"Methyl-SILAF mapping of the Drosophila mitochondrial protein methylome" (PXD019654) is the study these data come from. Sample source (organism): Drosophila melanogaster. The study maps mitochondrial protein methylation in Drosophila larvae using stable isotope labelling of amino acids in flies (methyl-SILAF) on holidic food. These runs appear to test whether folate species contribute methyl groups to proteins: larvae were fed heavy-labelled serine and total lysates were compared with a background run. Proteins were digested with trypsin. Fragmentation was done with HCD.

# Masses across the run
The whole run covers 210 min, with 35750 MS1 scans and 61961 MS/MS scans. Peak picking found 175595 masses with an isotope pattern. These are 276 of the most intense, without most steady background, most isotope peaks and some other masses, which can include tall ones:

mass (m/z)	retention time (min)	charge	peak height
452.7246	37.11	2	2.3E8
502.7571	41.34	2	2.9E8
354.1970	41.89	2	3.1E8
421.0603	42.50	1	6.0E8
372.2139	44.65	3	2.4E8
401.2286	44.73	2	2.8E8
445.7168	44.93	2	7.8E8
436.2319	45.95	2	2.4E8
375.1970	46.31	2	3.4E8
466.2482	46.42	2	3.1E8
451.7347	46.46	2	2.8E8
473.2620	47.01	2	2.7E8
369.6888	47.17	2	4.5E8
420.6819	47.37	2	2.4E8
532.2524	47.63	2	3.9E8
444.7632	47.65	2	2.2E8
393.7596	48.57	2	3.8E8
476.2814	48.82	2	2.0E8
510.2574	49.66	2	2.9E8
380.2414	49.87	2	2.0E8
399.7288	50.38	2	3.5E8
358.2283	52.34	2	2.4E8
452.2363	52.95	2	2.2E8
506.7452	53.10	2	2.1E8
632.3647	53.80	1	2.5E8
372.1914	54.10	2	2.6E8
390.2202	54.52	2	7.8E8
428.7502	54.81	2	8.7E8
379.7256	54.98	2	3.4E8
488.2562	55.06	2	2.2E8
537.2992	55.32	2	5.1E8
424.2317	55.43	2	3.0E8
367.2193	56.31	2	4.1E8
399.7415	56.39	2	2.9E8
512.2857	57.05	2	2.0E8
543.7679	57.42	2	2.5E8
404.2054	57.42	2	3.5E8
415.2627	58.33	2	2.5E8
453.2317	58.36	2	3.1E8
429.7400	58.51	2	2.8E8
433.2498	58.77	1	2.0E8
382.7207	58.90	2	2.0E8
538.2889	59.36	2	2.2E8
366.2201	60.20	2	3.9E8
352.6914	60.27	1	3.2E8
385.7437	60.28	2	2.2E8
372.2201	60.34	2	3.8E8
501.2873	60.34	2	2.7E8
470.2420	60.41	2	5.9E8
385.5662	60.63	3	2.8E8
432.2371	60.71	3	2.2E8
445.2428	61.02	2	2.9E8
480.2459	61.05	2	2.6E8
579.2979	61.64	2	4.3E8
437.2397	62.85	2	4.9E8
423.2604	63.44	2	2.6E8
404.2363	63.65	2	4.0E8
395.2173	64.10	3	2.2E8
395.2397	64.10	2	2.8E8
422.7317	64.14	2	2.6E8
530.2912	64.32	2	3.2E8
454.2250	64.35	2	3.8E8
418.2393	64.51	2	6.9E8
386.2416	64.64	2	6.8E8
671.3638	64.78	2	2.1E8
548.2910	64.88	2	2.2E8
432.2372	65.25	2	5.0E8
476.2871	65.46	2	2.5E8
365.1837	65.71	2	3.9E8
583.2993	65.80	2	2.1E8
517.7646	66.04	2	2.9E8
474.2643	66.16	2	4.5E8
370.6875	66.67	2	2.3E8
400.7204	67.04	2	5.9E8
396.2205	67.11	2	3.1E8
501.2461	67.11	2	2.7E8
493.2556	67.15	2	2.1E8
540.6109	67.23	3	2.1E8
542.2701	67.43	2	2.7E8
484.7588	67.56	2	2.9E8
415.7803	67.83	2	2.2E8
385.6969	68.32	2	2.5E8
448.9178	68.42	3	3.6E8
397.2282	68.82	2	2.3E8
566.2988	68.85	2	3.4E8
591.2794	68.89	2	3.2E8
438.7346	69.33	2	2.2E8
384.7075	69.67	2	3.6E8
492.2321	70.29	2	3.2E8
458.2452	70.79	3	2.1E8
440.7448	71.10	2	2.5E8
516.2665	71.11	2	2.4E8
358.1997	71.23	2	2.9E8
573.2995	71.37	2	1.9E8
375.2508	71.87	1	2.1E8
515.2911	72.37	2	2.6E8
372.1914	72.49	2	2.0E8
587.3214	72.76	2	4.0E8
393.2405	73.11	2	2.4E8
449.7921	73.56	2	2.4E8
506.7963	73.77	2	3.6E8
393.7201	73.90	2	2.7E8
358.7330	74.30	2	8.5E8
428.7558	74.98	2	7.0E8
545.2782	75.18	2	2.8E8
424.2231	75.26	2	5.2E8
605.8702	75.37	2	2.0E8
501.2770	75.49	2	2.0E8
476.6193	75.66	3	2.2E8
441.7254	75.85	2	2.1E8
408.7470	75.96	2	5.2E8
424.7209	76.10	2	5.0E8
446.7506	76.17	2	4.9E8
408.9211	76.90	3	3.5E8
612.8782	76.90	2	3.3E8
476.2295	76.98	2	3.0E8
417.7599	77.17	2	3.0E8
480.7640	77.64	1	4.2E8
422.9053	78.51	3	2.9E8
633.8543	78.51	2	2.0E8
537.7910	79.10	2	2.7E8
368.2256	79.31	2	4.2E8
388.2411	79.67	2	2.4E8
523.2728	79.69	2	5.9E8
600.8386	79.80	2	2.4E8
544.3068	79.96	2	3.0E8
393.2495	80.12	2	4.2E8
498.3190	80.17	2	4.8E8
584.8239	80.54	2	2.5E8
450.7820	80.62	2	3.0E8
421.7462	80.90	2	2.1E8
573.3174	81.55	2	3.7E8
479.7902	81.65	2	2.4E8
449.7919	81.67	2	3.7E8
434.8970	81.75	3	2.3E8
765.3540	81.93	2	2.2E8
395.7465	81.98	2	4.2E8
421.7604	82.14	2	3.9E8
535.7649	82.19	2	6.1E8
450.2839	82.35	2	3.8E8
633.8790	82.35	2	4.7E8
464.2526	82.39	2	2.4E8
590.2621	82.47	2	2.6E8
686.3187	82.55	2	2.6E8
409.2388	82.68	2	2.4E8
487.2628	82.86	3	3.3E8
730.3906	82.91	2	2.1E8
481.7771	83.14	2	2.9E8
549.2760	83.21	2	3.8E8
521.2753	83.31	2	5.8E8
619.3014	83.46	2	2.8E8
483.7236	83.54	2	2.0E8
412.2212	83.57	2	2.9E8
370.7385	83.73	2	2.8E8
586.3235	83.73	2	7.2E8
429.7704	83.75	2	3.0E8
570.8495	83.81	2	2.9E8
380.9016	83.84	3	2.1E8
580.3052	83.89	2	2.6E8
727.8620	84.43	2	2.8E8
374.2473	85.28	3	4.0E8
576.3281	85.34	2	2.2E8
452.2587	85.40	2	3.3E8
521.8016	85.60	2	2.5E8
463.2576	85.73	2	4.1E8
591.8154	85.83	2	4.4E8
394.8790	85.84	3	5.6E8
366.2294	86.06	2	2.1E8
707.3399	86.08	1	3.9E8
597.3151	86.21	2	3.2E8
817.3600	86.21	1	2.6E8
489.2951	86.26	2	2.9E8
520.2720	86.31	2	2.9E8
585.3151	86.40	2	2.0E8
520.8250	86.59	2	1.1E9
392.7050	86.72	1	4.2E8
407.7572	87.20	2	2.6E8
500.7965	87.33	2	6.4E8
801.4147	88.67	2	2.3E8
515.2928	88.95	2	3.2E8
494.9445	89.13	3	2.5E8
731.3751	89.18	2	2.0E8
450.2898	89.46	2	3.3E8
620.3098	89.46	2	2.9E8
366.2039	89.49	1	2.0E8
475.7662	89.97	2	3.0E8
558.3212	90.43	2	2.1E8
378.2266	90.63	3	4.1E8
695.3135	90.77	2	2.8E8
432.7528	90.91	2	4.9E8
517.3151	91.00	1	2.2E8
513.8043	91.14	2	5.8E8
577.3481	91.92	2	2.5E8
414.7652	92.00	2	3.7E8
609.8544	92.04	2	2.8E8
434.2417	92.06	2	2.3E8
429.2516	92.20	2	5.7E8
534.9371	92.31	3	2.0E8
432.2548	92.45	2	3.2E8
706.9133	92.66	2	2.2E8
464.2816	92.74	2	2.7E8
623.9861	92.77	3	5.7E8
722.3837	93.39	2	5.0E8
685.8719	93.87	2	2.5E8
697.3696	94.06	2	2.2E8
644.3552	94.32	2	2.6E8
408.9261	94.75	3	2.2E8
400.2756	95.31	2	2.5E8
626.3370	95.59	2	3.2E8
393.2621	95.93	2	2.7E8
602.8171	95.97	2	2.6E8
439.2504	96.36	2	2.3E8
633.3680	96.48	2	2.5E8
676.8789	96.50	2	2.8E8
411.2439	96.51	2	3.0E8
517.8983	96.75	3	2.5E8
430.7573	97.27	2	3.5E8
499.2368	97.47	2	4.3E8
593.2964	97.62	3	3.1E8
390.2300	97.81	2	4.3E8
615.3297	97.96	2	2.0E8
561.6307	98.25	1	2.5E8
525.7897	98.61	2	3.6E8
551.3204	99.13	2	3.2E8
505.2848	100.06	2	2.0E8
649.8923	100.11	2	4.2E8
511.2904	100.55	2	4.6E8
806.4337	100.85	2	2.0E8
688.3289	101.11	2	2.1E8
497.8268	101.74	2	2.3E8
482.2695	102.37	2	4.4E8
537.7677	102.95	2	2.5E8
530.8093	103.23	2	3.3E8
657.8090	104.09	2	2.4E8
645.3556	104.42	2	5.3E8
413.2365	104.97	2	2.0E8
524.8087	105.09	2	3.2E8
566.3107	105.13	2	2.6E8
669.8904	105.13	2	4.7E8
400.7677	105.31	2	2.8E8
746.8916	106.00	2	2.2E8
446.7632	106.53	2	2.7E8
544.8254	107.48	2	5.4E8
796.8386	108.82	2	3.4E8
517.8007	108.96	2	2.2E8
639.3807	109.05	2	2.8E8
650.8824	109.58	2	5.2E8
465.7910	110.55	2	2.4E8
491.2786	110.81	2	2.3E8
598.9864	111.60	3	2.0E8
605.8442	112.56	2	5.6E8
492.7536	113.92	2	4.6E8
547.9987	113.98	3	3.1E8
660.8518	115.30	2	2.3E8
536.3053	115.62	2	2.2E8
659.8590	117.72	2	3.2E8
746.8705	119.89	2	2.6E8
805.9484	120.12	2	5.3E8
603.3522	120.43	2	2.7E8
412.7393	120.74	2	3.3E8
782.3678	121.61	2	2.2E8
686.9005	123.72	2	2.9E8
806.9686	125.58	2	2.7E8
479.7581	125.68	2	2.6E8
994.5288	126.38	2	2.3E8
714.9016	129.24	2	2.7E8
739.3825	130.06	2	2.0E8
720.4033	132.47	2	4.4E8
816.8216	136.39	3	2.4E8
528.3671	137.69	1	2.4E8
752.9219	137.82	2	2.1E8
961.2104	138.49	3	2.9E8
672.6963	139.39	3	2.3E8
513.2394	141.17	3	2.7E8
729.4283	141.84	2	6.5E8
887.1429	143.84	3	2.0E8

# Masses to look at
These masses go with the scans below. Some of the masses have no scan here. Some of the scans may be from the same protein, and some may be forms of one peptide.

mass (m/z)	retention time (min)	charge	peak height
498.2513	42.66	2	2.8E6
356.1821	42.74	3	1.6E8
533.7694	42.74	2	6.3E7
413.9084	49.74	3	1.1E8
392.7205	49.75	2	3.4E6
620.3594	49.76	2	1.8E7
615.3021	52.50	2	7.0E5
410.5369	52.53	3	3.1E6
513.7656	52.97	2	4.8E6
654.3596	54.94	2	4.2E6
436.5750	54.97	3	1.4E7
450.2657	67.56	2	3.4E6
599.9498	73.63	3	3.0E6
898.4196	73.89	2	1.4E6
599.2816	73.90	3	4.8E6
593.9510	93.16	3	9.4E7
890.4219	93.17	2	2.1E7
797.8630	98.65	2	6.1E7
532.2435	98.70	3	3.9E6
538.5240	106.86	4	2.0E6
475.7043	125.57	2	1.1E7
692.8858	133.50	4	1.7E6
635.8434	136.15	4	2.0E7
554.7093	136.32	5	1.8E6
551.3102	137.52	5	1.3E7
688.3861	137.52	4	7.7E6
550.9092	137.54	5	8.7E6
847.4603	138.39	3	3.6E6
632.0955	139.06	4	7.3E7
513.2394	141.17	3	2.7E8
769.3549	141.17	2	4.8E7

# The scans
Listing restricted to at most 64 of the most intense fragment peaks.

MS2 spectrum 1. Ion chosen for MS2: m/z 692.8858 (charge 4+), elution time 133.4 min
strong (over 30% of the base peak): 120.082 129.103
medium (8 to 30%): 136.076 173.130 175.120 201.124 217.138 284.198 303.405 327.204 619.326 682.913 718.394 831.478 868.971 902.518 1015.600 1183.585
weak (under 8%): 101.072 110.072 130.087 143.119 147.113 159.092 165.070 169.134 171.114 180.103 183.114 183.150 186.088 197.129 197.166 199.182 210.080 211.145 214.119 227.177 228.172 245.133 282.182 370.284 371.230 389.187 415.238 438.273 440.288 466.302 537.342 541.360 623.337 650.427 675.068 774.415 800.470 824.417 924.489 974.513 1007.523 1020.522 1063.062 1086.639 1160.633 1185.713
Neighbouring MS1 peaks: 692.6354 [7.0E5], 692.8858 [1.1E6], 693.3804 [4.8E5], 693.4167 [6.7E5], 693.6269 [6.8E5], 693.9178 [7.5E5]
Peptide call: VKGILMLM(+15.99)QPC(+57.02)DHIIEIAFPLRR at M+2 (confidence 75%); alternatively VKGILM(+15.99)LMQPC(+57.02)DHIIEIAFPLRR at M+2 (confidence 15%)
Localization is not certain.
Source protein: Glutamate dehydrogenase, mitochondrial (Gdh, P54385)
Peak annotations (best match): 101.07: immonium Q, 110.07: immonium H, 120.08: immonium F, 175.12: y1, 211.15: b2-NH3, 228.17: b2, 284.20: internal GIL, 389.19: internal LM(+15.99)Q, 415.24: internal GILM, 541.36: y4, 682.91: y11^2, 868.97: y14^2, 902.52: b8, 924.49: y15-NH3^2, 1063.06: y17^2

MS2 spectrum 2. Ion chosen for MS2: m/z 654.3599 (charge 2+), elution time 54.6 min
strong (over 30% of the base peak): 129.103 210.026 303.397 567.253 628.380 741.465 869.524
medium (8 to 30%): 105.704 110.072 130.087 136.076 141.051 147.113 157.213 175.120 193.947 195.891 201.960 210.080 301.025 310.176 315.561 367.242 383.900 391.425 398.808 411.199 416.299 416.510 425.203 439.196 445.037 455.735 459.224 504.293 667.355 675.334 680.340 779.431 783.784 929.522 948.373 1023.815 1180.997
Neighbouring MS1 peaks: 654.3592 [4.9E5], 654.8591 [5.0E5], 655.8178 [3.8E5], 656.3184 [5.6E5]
Peptide call: ATEHQIPDRLK (confidence 99%)
Source protein: Glutamate dehydrogenase, mitochondrial (Gdh, P54385)
Peak annotations: 110.07: immonium H, 129.10: y1-H2O, 130.09: y1-NH3, 147.11: y1, 411.20: a4, 416.30: y3, 439.20: b4, 567.25: b5, 628.38: y5, 680.34: b6, 741.47: y6, 869.52: y7

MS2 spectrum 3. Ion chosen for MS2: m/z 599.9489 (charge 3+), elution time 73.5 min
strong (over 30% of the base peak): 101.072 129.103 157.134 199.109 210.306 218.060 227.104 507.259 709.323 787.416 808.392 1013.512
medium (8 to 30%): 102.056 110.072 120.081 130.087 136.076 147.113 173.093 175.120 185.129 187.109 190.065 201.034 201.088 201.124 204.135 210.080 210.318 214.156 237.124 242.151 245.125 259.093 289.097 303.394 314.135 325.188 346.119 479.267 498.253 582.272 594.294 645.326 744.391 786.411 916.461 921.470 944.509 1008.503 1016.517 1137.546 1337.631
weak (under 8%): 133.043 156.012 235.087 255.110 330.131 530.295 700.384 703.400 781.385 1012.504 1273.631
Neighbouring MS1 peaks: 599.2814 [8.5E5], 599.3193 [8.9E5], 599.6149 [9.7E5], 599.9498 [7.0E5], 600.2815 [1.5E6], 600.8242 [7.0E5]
Peptide call: GC(+57.02)QIAEESLVDDM(+15.99)KGK at M+2 (confidence 99%)
Source protein: Glutamate dehydrogenase, mitochondrial (Gdh, P54385)
Peak annotations: 101.07: immonium Q, 102.06: immonium E, 129.10: y1-H2O, 130.09: y1-NH3, 133.04: immonium C(cam), 147.11: y1, 187.11: y2-NH3, 190.07: a2, 204.14: y2, 218.06: b2, 330.13: internal AEE, 346.12: b3, 479.27: y4, 530.30: y5-CH4SO, 594.29: y5, 645.33: y6-CH4SO, 709.32: y6, 744.39: y7-CH4SO, 781.39: y14-NH3^2, 808.39: y7, 921.47: y8, 944.51: y9-CH4SO, 1008.50: y9, 1137.55: y10, 1273.63: y12-CH4SO, 1337.63: y12

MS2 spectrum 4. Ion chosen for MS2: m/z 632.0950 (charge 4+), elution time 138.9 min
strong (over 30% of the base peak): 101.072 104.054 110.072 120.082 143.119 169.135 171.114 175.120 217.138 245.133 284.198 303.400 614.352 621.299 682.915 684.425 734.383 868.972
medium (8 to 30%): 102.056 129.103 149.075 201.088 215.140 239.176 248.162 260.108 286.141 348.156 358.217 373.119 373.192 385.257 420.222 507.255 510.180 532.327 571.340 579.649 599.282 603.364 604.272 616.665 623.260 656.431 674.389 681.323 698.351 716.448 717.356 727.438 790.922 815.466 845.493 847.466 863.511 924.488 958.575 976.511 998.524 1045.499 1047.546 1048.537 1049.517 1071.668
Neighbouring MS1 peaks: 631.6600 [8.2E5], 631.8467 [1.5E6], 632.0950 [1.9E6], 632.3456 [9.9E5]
Peptide call: GILMLMQPC(+57.02)DHIIEIAFPLRR at M+2 (confidence 80%)
Source protein: Glutamate dehydrogenase, mitochondrial (Gdh, P54385), if the peptide is right
Peak annotations: 101.07: immonium Q, 102.06: immonium E, 104.05: immonium M, 110.07: immonium H, 120.08: immonium F, 143.12: a2, 171.11: b2, 175.12: y1, 284.20: b3, 358.22: internal ILM, 373.12: internal PC(+57.02)D, 373.19: internal LMQ, 510.18: internal PC(+57.02)DH, 579.65: y14^3, 623.26: internal PC(+57.02)DHI, 682.92: y11^2, 868.97: y14^2, 924.49: y15-NH3^2, 998.52: y16^2

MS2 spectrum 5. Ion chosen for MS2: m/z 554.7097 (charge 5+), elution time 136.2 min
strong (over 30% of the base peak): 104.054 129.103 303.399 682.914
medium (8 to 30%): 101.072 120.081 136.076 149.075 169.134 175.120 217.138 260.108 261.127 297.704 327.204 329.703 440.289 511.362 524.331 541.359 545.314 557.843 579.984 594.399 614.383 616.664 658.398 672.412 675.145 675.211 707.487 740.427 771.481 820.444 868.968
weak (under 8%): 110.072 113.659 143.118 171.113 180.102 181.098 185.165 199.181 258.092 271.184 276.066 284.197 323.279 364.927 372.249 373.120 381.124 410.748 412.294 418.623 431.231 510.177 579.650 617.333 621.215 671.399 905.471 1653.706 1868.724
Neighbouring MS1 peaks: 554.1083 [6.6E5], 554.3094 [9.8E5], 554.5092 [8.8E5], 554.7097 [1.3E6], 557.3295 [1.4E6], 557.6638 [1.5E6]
Peptide call: VKGILM(+15.99)LMQPC(+57.02)DHIIEIAFPLRR at M+3 (confidence 98%)
Source protein: Glutamate dehydrogenase, mitochondrial (Gdh, P54385)
Peak annotations: 101.07: immonium Q, 104.05: immonium M, 110.07: immonium H, 120.08: immonium F, 175.12: y1, 271.18: y4^2, 284.20: internal GIL, 329.70: b6^2, 373.12: internal PC(+57.02)D, 412.29: internal KGIL, 431.23: internal GILM(+15.99), 510.18: internal PC(+57.02)DH, 511.36: b5, 524.33: y4-NH3, 541.36: y4, 557.84: y9^2, 579.65: y14^3, 579.98: y14^3 13C, 594.40: b6-CH4SO, 614.38: y10^2, 658.40: b6, 671.40: y5-NH3, 682.91: y11^2, 707.49: b7-CH4SO, 740.43: y12^2, 771.48: b7, 820.44: y13^2, 868.97: y14^2

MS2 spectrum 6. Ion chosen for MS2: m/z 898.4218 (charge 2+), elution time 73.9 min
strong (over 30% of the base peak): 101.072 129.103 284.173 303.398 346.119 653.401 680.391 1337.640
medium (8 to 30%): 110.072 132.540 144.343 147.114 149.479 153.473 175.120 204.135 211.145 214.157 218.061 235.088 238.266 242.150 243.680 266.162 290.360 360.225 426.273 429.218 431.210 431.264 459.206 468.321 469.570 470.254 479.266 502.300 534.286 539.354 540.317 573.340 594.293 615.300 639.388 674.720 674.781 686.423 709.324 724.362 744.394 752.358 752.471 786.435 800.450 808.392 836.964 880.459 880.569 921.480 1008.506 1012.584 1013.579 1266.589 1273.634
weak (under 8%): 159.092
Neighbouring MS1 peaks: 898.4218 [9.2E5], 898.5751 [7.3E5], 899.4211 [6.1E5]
Peptide call: GC(+57.02)QIAEESLVDDM(+15.99)KGK (confidence 99%)
Source protein: Glutamate dehydrogenase, mitochondrial (Gdh, P54385)
Peak annotations: 101.07: immonium Q, 129.10: y1-H2O, 147.11: y1, 204.14: y2, 218.06: b2, 346.12: b3, 431.21: a4, 459.21: b4, 479.27: y4, 594.29: y5, 709.32: y6, 744.39: y7-CH4SO, 808.39: y7, 921.48: y8, 1008.51: y9, 1266.59: y11, 1273.63: y12-CH4SO, 1337.64: y12

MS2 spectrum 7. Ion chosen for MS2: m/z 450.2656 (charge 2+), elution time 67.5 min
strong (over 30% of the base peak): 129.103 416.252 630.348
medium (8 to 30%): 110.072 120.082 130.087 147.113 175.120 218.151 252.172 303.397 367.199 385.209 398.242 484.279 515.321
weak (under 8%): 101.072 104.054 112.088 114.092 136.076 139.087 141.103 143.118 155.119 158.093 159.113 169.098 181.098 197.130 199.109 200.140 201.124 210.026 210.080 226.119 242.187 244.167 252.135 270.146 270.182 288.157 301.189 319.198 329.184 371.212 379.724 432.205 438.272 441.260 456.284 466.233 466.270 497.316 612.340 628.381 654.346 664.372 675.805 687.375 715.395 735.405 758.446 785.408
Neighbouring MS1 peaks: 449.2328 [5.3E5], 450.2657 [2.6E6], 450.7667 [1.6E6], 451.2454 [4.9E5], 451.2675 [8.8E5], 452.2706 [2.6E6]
Peptide call: (+27.99)-LKDVPTAK (confidence 90%)
Source protein: Glutamate dehydrogenase, mitochondrial (Gdh, P54385)
Peak annotations: 114.09: a1, 129.10: y1-H2O, 130.09: y1-NH3, 147.11: y1, 181.10: internal PT-H2O, 197.13: internal VP, 199.11: internal PT, 200.14: y2-H2O, 201.12: y2-NH3, 218.15: y2, 242.19: a2, 252.14: internal PTA-H2O, 252.17: b2-H2O, 270.15: internal PTA, 270.18: b2, 301.19: y3-H2O, 319.20: y3, 367.20: b3-H2O, 371.21: y7-NH3^2, 379.72: y7^2, 385.21: b3, 398.24: y4-H2O, 416.25: y4, 441.26: parent-H2O^2, 456.28: a4, 466.27: b4-H2O, 484.28: b4, 515.32: y5, 612.34: y6-H2O, 630.35: y6, 664.37: b6-H2O, 735.41: b7-H2O, 758.45: y7

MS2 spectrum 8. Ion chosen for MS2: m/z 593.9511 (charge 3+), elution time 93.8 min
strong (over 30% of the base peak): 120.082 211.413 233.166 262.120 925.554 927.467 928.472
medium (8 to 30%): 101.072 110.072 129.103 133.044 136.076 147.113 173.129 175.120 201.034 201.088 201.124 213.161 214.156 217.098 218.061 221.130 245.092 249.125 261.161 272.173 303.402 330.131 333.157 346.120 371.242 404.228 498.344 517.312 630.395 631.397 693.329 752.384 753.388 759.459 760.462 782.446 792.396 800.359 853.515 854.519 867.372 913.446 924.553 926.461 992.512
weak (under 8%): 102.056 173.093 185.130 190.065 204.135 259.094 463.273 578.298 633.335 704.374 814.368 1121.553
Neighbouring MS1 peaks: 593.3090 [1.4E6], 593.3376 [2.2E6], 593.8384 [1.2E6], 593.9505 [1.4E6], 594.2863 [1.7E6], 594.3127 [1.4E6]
Against scan 6, the neutral mass is about 16.00 Da lighter. Recurring here: scan 6's b2, b3, y1 and y2. Moved by the same mass: scan 6's y4 to 463.27, y5 to 578.30, y6 to 693.33, y7 to 792.40, y9 to 992.51.
Peptide call: GC(+57.02)QIAEESLVDDMKGK (confidence 90%)
Source protein: Glutamate dehydrogenase, mitochondrial (Gdh, P54385)
Peak annotations: 101.07: immonium Q, 102.06: immonium E, 129.10: y1-H2O, 133.04: immonium C(cam), 147.11: y1, 190.07: a2, 204.14: y2, 218.06: b2, 346.12: b3, 463.27: y4, 578.30: y5, 693.33: y6, 792.40: y7, 992.51: y9, 1121.55: y10

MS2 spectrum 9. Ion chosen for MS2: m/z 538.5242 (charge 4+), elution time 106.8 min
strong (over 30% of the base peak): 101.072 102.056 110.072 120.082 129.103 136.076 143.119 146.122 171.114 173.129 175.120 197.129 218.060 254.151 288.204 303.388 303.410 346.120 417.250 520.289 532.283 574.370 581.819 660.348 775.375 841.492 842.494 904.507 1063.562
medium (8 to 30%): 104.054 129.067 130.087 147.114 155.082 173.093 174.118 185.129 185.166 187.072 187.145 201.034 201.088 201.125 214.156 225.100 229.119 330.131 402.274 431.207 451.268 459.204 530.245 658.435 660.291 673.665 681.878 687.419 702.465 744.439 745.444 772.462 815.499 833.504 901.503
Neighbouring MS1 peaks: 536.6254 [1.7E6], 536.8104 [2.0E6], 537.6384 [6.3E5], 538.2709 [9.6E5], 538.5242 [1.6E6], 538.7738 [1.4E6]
Peptide call: GC(+57.02)QIAEESLVDDMKGKLTR at M+1 (confidence 99%)
Source protein: Glutamate dehydrogenase, mitochondrial (Gdh, P54385)
Peak annotations: 101.07: immonium Q, 102.06: immonium E, 104.05: immonium M, 175.12: y1, 218.06: b2, 330.13: internal AEE, 346.12: b3, 431.21: a4, 459.20: b4, 530.25: b5, 532.28: y9^2, 574.37: y5, 581.82: y10^2, 681.88: y12^2, 702.47: y6, 815.50: y7-H2O, 833.50: y7, 1063.56: y9

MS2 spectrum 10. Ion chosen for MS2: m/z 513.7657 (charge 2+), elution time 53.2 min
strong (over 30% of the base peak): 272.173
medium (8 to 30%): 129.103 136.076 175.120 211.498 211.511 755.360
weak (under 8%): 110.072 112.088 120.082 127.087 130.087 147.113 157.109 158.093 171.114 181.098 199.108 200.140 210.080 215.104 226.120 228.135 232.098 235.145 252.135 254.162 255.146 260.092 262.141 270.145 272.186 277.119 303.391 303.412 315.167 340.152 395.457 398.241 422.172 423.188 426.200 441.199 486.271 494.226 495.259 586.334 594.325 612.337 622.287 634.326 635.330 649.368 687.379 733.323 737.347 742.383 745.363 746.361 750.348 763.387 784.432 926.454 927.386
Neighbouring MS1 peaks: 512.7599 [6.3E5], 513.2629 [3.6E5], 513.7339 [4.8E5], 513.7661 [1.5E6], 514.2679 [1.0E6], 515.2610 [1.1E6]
Peptide call: (+27.99)-DVPTAKDPR (confidence 85%)
Source protein: Glutamate dehydrogenase, mitochondrial (Gdh, P54385)
Peak annotations: 112.09: immonium R-NH3, 157.11: y1-H2O, 158.09: y1-NH3, 171.11: internal PT-CO, 175.12: y1, 181.10: internal PT-H2O, 199.11: internal PT, 200.14: internal AK, 215.10: a2, 252.14: internal PTA-H2O, 254.16: y2-H2O, 255.15: y2-NH3, 270.15: internal PTA, 272.17: y2, 315.17: internal AKD, 340.15: b3, 398.24: internal PTAK, 423.19: b4-H2O, 441.20: b4, 494.23: b5-H2O, 586.33: y5, 687.38: y6, 737.35: b7-H2O, 755.36: b7, 784.43: y7

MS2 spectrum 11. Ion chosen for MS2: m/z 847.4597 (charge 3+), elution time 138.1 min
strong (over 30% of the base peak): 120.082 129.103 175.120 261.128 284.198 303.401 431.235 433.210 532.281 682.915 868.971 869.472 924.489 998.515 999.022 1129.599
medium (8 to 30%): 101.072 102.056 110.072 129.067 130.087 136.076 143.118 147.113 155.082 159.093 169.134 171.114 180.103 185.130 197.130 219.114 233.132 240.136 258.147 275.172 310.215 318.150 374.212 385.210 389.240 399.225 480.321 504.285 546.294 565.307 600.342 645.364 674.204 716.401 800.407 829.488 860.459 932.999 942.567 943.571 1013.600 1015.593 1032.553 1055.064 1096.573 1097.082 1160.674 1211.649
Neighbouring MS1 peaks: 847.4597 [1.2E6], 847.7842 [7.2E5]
Peptide call: GILM(+15.99)LMQPC(+57.02)DHIIEIAFPLRR at M+1 (confidence 90%)
Source protein: Glutamate dehydrogenase, mitochondrial (Gdh, P54385)
Peak annotations: 101.07: immonium Q, 102.06: immonium E, 110.07: immonium H, 120.08: immonium F, 143.12: a2, 171.11: b2, 175.12: y1, 284.20: b3, 374.21: internal ILM(+15.99), 431.24: b4, 480.32: b5-CH4SO, 682.92: y11^2, 860.46: y14-NH3^2, 868.97: y14^2, 869.47: y14^2 13C, 924.49: y15-NH3^2, 933.00: y15^2, 998.52: y16^2, 999.02: y16^2 13C, 1055.06: y17^2

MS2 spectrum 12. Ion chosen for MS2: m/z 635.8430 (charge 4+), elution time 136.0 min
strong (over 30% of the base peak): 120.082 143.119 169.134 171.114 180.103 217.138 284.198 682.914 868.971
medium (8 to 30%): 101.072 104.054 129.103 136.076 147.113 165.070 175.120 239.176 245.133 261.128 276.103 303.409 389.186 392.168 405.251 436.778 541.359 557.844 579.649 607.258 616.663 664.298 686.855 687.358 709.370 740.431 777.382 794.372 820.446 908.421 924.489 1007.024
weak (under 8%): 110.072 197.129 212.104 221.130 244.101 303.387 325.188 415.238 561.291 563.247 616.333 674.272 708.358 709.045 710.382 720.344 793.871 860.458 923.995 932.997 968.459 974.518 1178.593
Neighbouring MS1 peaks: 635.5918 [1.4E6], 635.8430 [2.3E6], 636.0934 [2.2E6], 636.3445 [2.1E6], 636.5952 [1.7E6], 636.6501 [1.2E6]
Peptide call: GILMLM(+15.99)QPC(+57.02)DHIIEIAFPLRR at M+1 (confidence 95%)
Source protein: Glutamate dehydrogenase, mitochondrial (Gdh, P54385)
Peak annotations: 101.07: immonium Q, 104.05: immonium M, 110.07: immonium H, 120.08: immonium F, 143.12: a2, 171.11: b2, 175.12: y1, 217.14: internal LM-CO, 245.13: internal LM, 261.13: internal LM(+15.99), 276.10: internal M(+15.99)Q, 284.20: b3, 389.19: internal LM(+15.99)Q, 392.17: internal MLM(+15.99), 415.24: b4, 436.78: y7^2, 541.36: y4, 557.84: y9^2, 579.65: y14^3, 682.91: y11^2, 709.05: y17^3, 740.43: y12^2, 820.45: y13^2, 860.46: y14-NH3^2, 868.97: y14^2, 924.00: y15-H2O^2, 924.49: y15-NH3^2, 933.00: y15^2

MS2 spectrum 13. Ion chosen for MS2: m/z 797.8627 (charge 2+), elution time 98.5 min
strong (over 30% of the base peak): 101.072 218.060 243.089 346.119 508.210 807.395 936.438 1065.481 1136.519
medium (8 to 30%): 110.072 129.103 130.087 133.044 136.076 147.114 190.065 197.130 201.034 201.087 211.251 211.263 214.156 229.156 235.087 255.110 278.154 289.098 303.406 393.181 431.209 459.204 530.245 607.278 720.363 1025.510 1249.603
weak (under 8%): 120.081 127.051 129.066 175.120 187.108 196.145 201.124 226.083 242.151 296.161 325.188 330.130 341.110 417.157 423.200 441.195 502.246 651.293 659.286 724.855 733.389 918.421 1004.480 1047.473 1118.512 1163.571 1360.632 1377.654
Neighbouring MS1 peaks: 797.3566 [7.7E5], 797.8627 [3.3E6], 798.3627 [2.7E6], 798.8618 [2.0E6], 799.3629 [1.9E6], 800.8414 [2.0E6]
Against scan 8, the neutral mass is about 185.12 Da lighter. Shared peaks include scan 8's b2, b3 and y1. Shifted by that mass: scan 8's y4 to 278.15 (y2 here), y5 to 393.18 (y3 here), y6 to 508.21 (y4 here), y7 to 607.28 (y5 here), y9 to 807.40 (y7 here).
Peptide call: GC(+57.02)QIAEESLVDDMK (confidence 99%)
Source protein: Glutamate dehydrogenase, mitochondrial (Gdh, P54385)
Peak annotations: 101.07: immonium Q, 129.10: y1-H2O, 130.09: y1-NH3, 133.04: immonium C(cam), 147.11: y1, 190.07: a2, 201.09: internal AE, 201.12: internal SL, 214.16: internal QI-CO, 218.06: b2, 242.15: internal QI, 278.15: y2, 289.10: internal C(+57.02)Q, 330.13: internal AEE, 346.12: b3, 393.18: y3, 431.21: a4, 441.20: b4-H2O, 459.20: b4, 502.25: a5, 508.21: y4, 530.25: b5, 607.28: y5, 659.29: b6, 720.36: y6, 807.40: y7, 918.42: y8-H2O, 936.44: y8, 1047.47: y9-H2O, 1065.48: y9, 1118.51: y10-H2O, 1136.52: y10, 1249.60: y11, 1360.63: y12-NH3, 1377.65: y12

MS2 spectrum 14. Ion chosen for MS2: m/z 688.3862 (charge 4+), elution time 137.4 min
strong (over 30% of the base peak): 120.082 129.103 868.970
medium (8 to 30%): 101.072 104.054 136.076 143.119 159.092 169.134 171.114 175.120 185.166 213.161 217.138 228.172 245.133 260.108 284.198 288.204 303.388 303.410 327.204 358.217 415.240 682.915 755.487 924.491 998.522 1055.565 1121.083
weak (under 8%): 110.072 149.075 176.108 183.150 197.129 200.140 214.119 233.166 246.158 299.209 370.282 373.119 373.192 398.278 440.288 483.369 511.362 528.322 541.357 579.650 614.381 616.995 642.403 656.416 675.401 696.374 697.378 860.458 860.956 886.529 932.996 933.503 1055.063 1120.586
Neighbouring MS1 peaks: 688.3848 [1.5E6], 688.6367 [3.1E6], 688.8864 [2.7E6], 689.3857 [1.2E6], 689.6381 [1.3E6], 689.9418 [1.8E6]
Peptide call: VKGILMLMQPC(+57.02)DHIIEIAFPLRR (confidence 99%)
Source protein: Glutamate dehydrogenase, mitochondrial (Gdh, P54385)
Peak annotations: 101.07: immonium Q, 104.05: immonium M, 110.07: immonium H, 120.08: immonium F, 175.12: y1, 228.17: b2, 284.20: internal GIL, 299.21: internal KGI, 358.22: internal ILM, 370.28: a4, 373.12: internal PC(+57.02)D, 373.19: internal LMQ, 398.28: b4, 415.24: internal GILM, 483.37: a5, 511.36: b5, 541.36: y4, 579.65: y14^3, 614.38: y10^2, 642.40: b6, 682.92: y11^2, 755.49: b7, 860.46: y14-NH3^2, 860.96: y14-NH3^2 13C, 868.97: y14^2, 886.53: b8, 924.49: y15-NH3^2, 933.00: y15^2, 933.50: y15^2 13C, 998.52: y16^2, 1055.06: y17^2, 1055.57: y17^2 13C, 1120.59: y18^2, 1121.08: y18^2 13C

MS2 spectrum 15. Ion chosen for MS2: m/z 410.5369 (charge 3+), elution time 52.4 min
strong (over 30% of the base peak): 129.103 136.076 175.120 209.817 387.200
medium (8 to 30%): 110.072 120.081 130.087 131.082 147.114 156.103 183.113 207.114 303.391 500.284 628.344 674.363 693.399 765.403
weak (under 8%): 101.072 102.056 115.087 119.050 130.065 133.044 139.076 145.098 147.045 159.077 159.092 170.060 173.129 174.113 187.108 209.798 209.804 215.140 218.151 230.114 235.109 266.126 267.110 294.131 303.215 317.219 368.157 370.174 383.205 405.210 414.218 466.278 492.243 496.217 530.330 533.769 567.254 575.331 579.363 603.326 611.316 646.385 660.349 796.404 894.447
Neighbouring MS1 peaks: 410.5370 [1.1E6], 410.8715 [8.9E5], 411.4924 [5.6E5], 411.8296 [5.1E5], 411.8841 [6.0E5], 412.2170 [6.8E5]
Peptide call: YATEHQIPDR (confidence 99%)
Source protein: Glutamate dehydrogenase, mitochondrial (Gdh, P54385)
Peak annotations: 101.07: immonium Q, 102.06: immonium E, 110.07: immonium H, 136.08: immonium Y, 175.12: y1, 207.11: a2, 235.11: b2, 266.13: internal HQ, 267.11: internal EH, 368.16: internal TEH, 370.17: y3-NH3, 383.21: y6^2, 387.20: y3, 496.22: internal TEHQ, 500.28: y4, 533.77: y9^2, 611.32: y5-NH3, 628.34: y5, 765.40: y6, 894.45: y7

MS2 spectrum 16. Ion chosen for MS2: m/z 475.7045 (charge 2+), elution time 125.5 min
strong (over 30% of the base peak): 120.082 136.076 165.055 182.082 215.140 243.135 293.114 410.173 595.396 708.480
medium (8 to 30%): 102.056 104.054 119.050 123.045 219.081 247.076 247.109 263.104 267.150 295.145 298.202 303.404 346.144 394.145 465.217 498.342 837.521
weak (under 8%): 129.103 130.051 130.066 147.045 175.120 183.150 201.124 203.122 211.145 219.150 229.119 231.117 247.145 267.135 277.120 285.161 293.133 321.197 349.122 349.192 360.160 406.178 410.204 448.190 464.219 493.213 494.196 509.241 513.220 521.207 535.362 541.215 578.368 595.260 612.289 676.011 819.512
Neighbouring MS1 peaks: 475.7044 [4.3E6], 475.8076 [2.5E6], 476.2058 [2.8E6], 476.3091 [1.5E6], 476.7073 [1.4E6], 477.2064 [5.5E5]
Peptide call: FFDMVEY (confidence 80%)
Source protein: Glutamate dehydrogenase, mitochondrial (Gdh, P54385), if the peptide is right
Peak annotations: 102.06: immonium E, 104.05: immonium M, 120.08: immonium F, 136.08: immonium Y, 182.08: y1, 201.12: internal VE-CO, 203.12: internal MV-CO, 219.08: internal DM-CO, 229.12: internal VE, 231.12: internal MV, 247.08: internal DM, 263.10: internal FD, 267.15: a2, 293.11: y2-H2O, 295.15: b2, 346.14: internal DMV, 360.16: internal MVE, 394.15: internal FDM, 410.17: b3, 493.21: internal FDMV, 513.22: a4, 541.22: b4

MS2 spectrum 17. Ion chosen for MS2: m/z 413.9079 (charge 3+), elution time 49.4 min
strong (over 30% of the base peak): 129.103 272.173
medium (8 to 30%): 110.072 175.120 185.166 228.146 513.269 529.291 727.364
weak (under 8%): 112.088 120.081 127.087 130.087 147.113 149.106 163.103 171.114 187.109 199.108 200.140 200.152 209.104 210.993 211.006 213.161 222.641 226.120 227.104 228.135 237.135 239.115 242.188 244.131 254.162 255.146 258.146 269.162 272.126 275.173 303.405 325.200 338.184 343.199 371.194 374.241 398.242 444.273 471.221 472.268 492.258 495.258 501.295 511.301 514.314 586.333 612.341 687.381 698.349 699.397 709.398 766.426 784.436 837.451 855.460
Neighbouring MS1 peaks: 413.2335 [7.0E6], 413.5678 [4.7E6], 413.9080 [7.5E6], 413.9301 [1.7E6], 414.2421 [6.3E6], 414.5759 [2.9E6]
Relative to scan 10, the neutral mass is about 213.19 Da heavier. Shared peaks include scan 10's y1, y2, y5, y6 and y7.
Peptide call: LKDVPTAKDPR (confidence 99%)
Source protein: Glutamate dehydrogenase, mitochondrial (Gdh, P54385)
Peak annotations: 112.09: immonium R-NH3, 175.12: y1, 242.19: b2, 254.16: y2-H2O, 255.15: y2-NH3, 272.17: y2, 343.20: internal KDV, 398.24: internal PTAK, 513.27: internal PTAKD, 586.33: y5, 687.38: y6, 766.43: y7-H2O, 784.44: y7

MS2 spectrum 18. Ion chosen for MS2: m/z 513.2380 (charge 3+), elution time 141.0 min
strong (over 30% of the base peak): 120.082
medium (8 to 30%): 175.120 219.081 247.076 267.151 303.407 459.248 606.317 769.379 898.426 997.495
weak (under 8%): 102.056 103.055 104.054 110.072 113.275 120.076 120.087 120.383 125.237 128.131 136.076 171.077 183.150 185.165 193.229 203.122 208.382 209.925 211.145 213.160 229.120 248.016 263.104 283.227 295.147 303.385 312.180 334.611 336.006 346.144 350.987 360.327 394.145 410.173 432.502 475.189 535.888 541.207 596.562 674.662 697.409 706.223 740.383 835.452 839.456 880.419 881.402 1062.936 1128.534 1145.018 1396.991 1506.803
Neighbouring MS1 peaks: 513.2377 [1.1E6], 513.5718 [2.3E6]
Peptide call: FFDMVEYFFHR (confidence 99%)
Source protein: Glutamate dehydrogenase, mitochondrial (Gdh, P54385)
Peak annotations: 102.06: immonium E, 104.05: immonium M, 110.07: immonium H, 120.08: immonium F, 136.08: immonium Y, 175.12: y1, 219.08: internal DM-CO, 229.12: internal VE, 247.08: internal DM, 263.10: internal FD, 267.15: a2, 295.15: b2, 312.18: y2, 346.14: internal DMV, 394.15: internal FDM, 410.17: b3, 459.25: y3, 475.19: internal DMVE, 606.32: y4, 769.38: y5, 880.42: y6-H2O, 881.40: y6-NH3, 898.43: y6, 997.50: y7, 1128.53: y8

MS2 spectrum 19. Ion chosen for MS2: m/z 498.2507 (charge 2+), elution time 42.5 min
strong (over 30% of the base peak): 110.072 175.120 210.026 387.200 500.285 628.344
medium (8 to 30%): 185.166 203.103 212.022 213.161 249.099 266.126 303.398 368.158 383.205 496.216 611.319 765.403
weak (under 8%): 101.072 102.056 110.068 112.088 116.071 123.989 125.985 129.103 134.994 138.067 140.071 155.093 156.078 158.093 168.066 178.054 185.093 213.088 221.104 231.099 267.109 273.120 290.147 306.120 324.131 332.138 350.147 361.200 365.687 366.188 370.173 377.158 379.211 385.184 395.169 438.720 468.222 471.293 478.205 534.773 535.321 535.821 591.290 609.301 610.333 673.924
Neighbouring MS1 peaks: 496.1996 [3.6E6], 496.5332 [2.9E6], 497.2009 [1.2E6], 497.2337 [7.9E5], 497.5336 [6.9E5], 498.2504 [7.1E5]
Compared with scan 15, the neutral mass is about 234.10 Da lighter. Shared peaks include that scan's y1, y3, y4, y5, y6 and y6^2.
Peptide call: TEHQIPDR (confidence 99%)
Source protein: Glutamate dehydrogenase, mitochondrial (Gdh, P54385)
Peak annotations: 101.07: immonium Q, 102.06: immonium E, 110.07: immonium H, 112.09: immonium R-NH3, 158.09: y1-NH3, 175.12: y1, 203.10: a2, 213.09: b2-H2O, 231.10: b2, 249.10: internal EH-H2O, 266.13: internal HQ, 267.11: internal EH, 273.12: y2-NH3, 290.15: y2, 350.15: b3-H2O, 368.16: b3, 370.17: y3-NH3, 377.16: internal EHQ-H2O, 379.21: internal HQI, 383.21: y6^2, 387.20: y3, 395.17: internal EHQ, 438.72: y7-H2O^2, 468.22: a4, 478.21: b4-H2O, 496.22: b4, 500.29: y4, 591.29: b5-H2O, 609.30: b5, 610.33: y5-H2O, 611.32: y5-NH3, 628.34: y5, 765.40: y6

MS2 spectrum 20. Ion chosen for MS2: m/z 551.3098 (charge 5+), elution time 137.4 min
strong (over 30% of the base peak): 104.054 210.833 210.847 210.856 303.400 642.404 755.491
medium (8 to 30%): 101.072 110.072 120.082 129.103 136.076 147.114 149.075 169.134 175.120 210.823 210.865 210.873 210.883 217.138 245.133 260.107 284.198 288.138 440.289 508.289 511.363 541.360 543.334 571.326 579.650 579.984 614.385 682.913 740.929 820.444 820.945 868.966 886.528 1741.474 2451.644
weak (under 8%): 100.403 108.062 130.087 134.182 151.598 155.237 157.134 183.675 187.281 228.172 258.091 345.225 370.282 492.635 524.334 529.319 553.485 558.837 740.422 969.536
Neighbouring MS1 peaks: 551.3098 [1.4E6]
Peptide call: VKGILMLMQPC(+57.02)DHIIEIAFPLRR at M+2 (confidence 95%)
Source protein: Glutamate dehydrogenase, mitochondrial (Gdh, P54385)
Peak annotations: 101.07: immonium Q, 104.05: immonium M, 110.07: immonium H, 120.08: immonium F, 175.12: y1, 228.17: b2, 284.20: internal GIL, 511.36: b5, 524.33: y4-NH3, 541.36: y4, 579.65: y14^3, 579.98: y14^3 13C, 614.39: y10^2, 642.40: b6, 682.91: y11^2, 740.42: y12^2, 740.93: y12^2 13C, 755.49: b7, 820.44: y13^2, 820.95: y13^2 13C, 868.97: y14^2, 886.53: b8

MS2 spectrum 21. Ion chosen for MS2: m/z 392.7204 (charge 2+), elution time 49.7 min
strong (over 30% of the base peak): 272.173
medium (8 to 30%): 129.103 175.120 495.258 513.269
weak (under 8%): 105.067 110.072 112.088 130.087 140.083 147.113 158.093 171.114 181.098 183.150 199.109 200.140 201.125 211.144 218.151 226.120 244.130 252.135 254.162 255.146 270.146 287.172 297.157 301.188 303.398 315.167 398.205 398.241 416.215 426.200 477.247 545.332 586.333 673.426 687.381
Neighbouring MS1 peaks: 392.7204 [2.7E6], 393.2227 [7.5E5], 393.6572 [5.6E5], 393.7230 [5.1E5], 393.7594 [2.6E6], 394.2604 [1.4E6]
Compared with scan 17, the neutral mass is about 455.28 Da lighter. The two peak together, so the shorter may have broken off the longer in the ion source. Recurring here: scan 17's y1, y2, y5 and y6.
Peptide call: PTAKDPR (confidence 99%)
Source protein: Glutamate dehydrogenase, mitochondrial (Gdh, P54385)
Peak annotations: 112.09: immonium R-NH3, 158.09: y1-NH3, 171.11: a2, 175.12: y1, 181.10: b2-H2O, 199.11: b2, 200.14: internal AK, 244.13: internal KD, 252.14: b3-H2O, 254.16: y2-H2O, 255.15: y2-NH3, 270.15: b3, 272.17: y2, 301.19: internal TAK, 315.17: internal AKD, 398.24: b4, 416.22: internal TAKD, 495.26: b5-H2O, 513.27: b5, 586.33: y5, 687.38: y6

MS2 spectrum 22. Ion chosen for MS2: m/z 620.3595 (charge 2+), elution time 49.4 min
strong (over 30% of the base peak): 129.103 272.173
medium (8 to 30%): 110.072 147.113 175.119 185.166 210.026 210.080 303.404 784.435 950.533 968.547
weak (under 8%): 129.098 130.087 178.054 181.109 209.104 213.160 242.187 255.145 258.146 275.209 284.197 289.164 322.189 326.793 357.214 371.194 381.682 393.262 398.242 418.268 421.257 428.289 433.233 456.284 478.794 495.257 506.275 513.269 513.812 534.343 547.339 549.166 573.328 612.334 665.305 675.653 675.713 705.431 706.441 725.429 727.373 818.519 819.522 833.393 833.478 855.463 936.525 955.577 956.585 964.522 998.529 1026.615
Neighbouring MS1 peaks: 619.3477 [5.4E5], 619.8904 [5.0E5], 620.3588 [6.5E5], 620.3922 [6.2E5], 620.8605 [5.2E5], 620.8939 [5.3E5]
Same neutral mass as scan 17, at another charge and at about the same time. The peaks in common include that scan's b2, y1, y2 and y7.
Peptide call: LKDVPTAKDPR (confidence 99%)
Source protein: Glutamate dehydrogenase, mitochondrial (Gdh, P54385)
Peak annotations: 175.12: y1, 242.19: b2, 255.15: y2-NH3, 272.17: y2, 357.21: b3, 398.24: internal PTAK, 428.29: a4, 456.28: b4, 513.27: internal PTAKD, 725.43: b7, 784.44: y7, 950.53: b9-H2O, 968.55: b9, 998.53: y9

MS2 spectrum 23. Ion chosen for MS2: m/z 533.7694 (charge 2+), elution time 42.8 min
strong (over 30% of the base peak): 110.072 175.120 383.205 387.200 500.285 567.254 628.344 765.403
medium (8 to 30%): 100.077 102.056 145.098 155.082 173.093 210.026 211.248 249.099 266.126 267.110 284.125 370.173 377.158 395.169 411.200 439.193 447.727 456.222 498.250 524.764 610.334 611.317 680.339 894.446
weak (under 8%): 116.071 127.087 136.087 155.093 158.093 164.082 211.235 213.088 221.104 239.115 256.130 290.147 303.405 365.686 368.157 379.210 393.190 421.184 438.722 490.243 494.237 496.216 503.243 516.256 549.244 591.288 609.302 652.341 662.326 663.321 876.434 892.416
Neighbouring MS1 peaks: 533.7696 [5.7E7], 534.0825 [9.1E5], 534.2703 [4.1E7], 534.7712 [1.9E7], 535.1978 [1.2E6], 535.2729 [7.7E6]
Compared with scan 19, this peptide measures about 71.04 Da heavier. Recurring here: that scan's y1, y2, y3, y4, y5, y6 and y6^2. Moved by the same mass: scan 19's b3 to 439.19 (b4 here), b4 to 567.25 (b5 here), b5 to 680.34 (b6 here).
Peptide call: ATEHQIPDR (confidence 99%)
Source protein: Glutamate dehydrogenase, mitochondrial (Gdh, P54385)
Peak annotations: 102.06: immonium E, 110.07: immonium H, 145.10: a2, 155.08: b2-H2O, 158.09: y1-NH3, 173.09: b2, 175.12: y1, 213.09: internal PD, 239.12: internal EH-CO, 249.10: internal EH-H2O, 266.13: internal HQ, 267.11: internal EH, 290.15: y2, 368.16: internal TEH, 370.17: y3-NH3, 377.16: internal EHQ-H2O, 379.21: internal HQI, 383.21: y6^2, 387.20: y3, 395.17: internal EHQ, 411.20: a4, 421.18: b4-H2O, 438.72: y7-H2O^2, 439.19: b4, 447.73: y7^2, 496.22: internal TEHQ, 498.25: y8^2, 500.29: y4, 524.76: parent-H2O^2, 549.24: b5-H2O, 567.25: b5, 610.33: y5-H2O, 611.32: y5-NH3, 628.34: y5, 652.34: a6, 662.33: b6-H2O, 680.34: b6, 765.40: y6, 876.43: y7-H2O, 892.42: b8, 894.45: y7

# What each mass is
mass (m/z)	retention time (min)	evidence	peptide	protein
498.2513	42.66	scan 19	TEHQIPDR	Gdh
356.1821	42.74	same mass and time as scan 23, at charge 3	ATEHQIPDR	Gdh
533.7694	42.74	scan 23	ATEHQIPDR	Gdh
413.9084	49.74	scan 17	LKDVPTAKDPR	Gdh
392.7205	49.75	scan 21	PTAKDPR	Gdh
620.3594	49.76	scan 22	LKDVPTAKDPR	Gdh
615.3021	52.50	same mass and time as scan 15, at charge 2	YATEHQIPDR	Gdh
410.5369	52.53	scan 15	YATEHQIPDR	Gdh
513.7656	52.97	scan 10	(+27.99)-DVPTAKDPR	Gdh
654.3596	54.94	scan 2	ATEHQIPDRLK	Gdh
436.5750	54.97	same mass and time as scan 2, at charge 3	ATEHQIPDRLK	Gdh
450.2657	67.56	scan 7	(+27.99)-LKDVPTAK	Gdh
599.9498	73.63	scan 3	GC(+57.02)QIAEESLVDDM(+15.99)KGK at M+2	Gdh
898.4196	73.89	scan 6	GC(+57.02)QIAEESLVDDM(+15.99)KGK	Gdh
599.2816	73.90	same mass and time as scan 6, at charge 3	GC(+57.02)QIAEESLVDDM(+15.99)KGK	Gdh
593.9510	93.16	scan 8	GC(+57.02)QIAEESLVDDMKGK	Gdh
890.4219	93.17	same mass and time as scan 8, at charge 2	GC(+57.02)QIAEESLVDDMKGK	Gdh
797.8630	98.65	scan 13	GC(+57.02)QIAEESLVDDMK	Gdh
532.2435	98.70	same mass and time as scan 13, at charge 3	GC(+57.02)QIAEESLVDDMK	Gdh
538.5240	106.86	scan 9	GC(+57.02)QIAEESLVDDMKGKLTR at M+1	Gdh
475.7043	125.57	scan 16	FFDMVEY (uncertain)	Gdh, if the peptide is right
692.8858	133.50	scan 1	VKGILMLM(+15.99)QPC(+57.02)DHIIEIAFPLRR at M+2 (site uncertain)	Gdh
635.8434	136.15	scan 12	GILMLM(+15.99)QPC(+57.02)DHIIEIAFPLRR at M+1	Gdh
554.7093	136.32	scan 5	VKGILM(+15.99)LMQPC(+57.02)DHIIEIAFPLRR at M+3	Gdh
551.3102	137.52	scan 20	VKGILMLMQPC(+57.02)DHIIEIAFPLRR at M+2	Gdh
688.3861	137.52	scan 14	VKGILMLMQPC(+57.02)DHIIEIAFPLRR	Gdh
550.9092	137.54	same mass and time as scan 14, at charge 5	VKGILMLMQPC(+57.02)DHIIEIAFPLRR	Gdh
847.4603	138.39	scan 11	GILM(+15.99)LMQPC(+57.02)DHIIEIAFPLRR at M+1	Gdh
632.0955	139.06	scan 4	GILMLMQPC(+57.02)DHIIEIAFPLRR at M+2 (uncertain)	Gdh, if the peptide is right
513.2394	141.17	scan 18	FFDMVEYFFHR	Gdh
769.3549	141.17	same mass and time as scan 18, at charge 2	FFDMVEYFFHR	Gdh

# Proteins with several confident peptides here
- Scans 1, 2, 3, 5, 6, 7, 8, 9, 10, 11, 12, 13, 14, 15, 17, 18, 19, 20, 21, 22 and 23: 14 peptides of Glutamate dehydrogenase, mitochondrial (Gdh, P54385). These scans cover residues 36-86 and 93-115 of its 562 residues. Scans 4 and 16 may belong here too.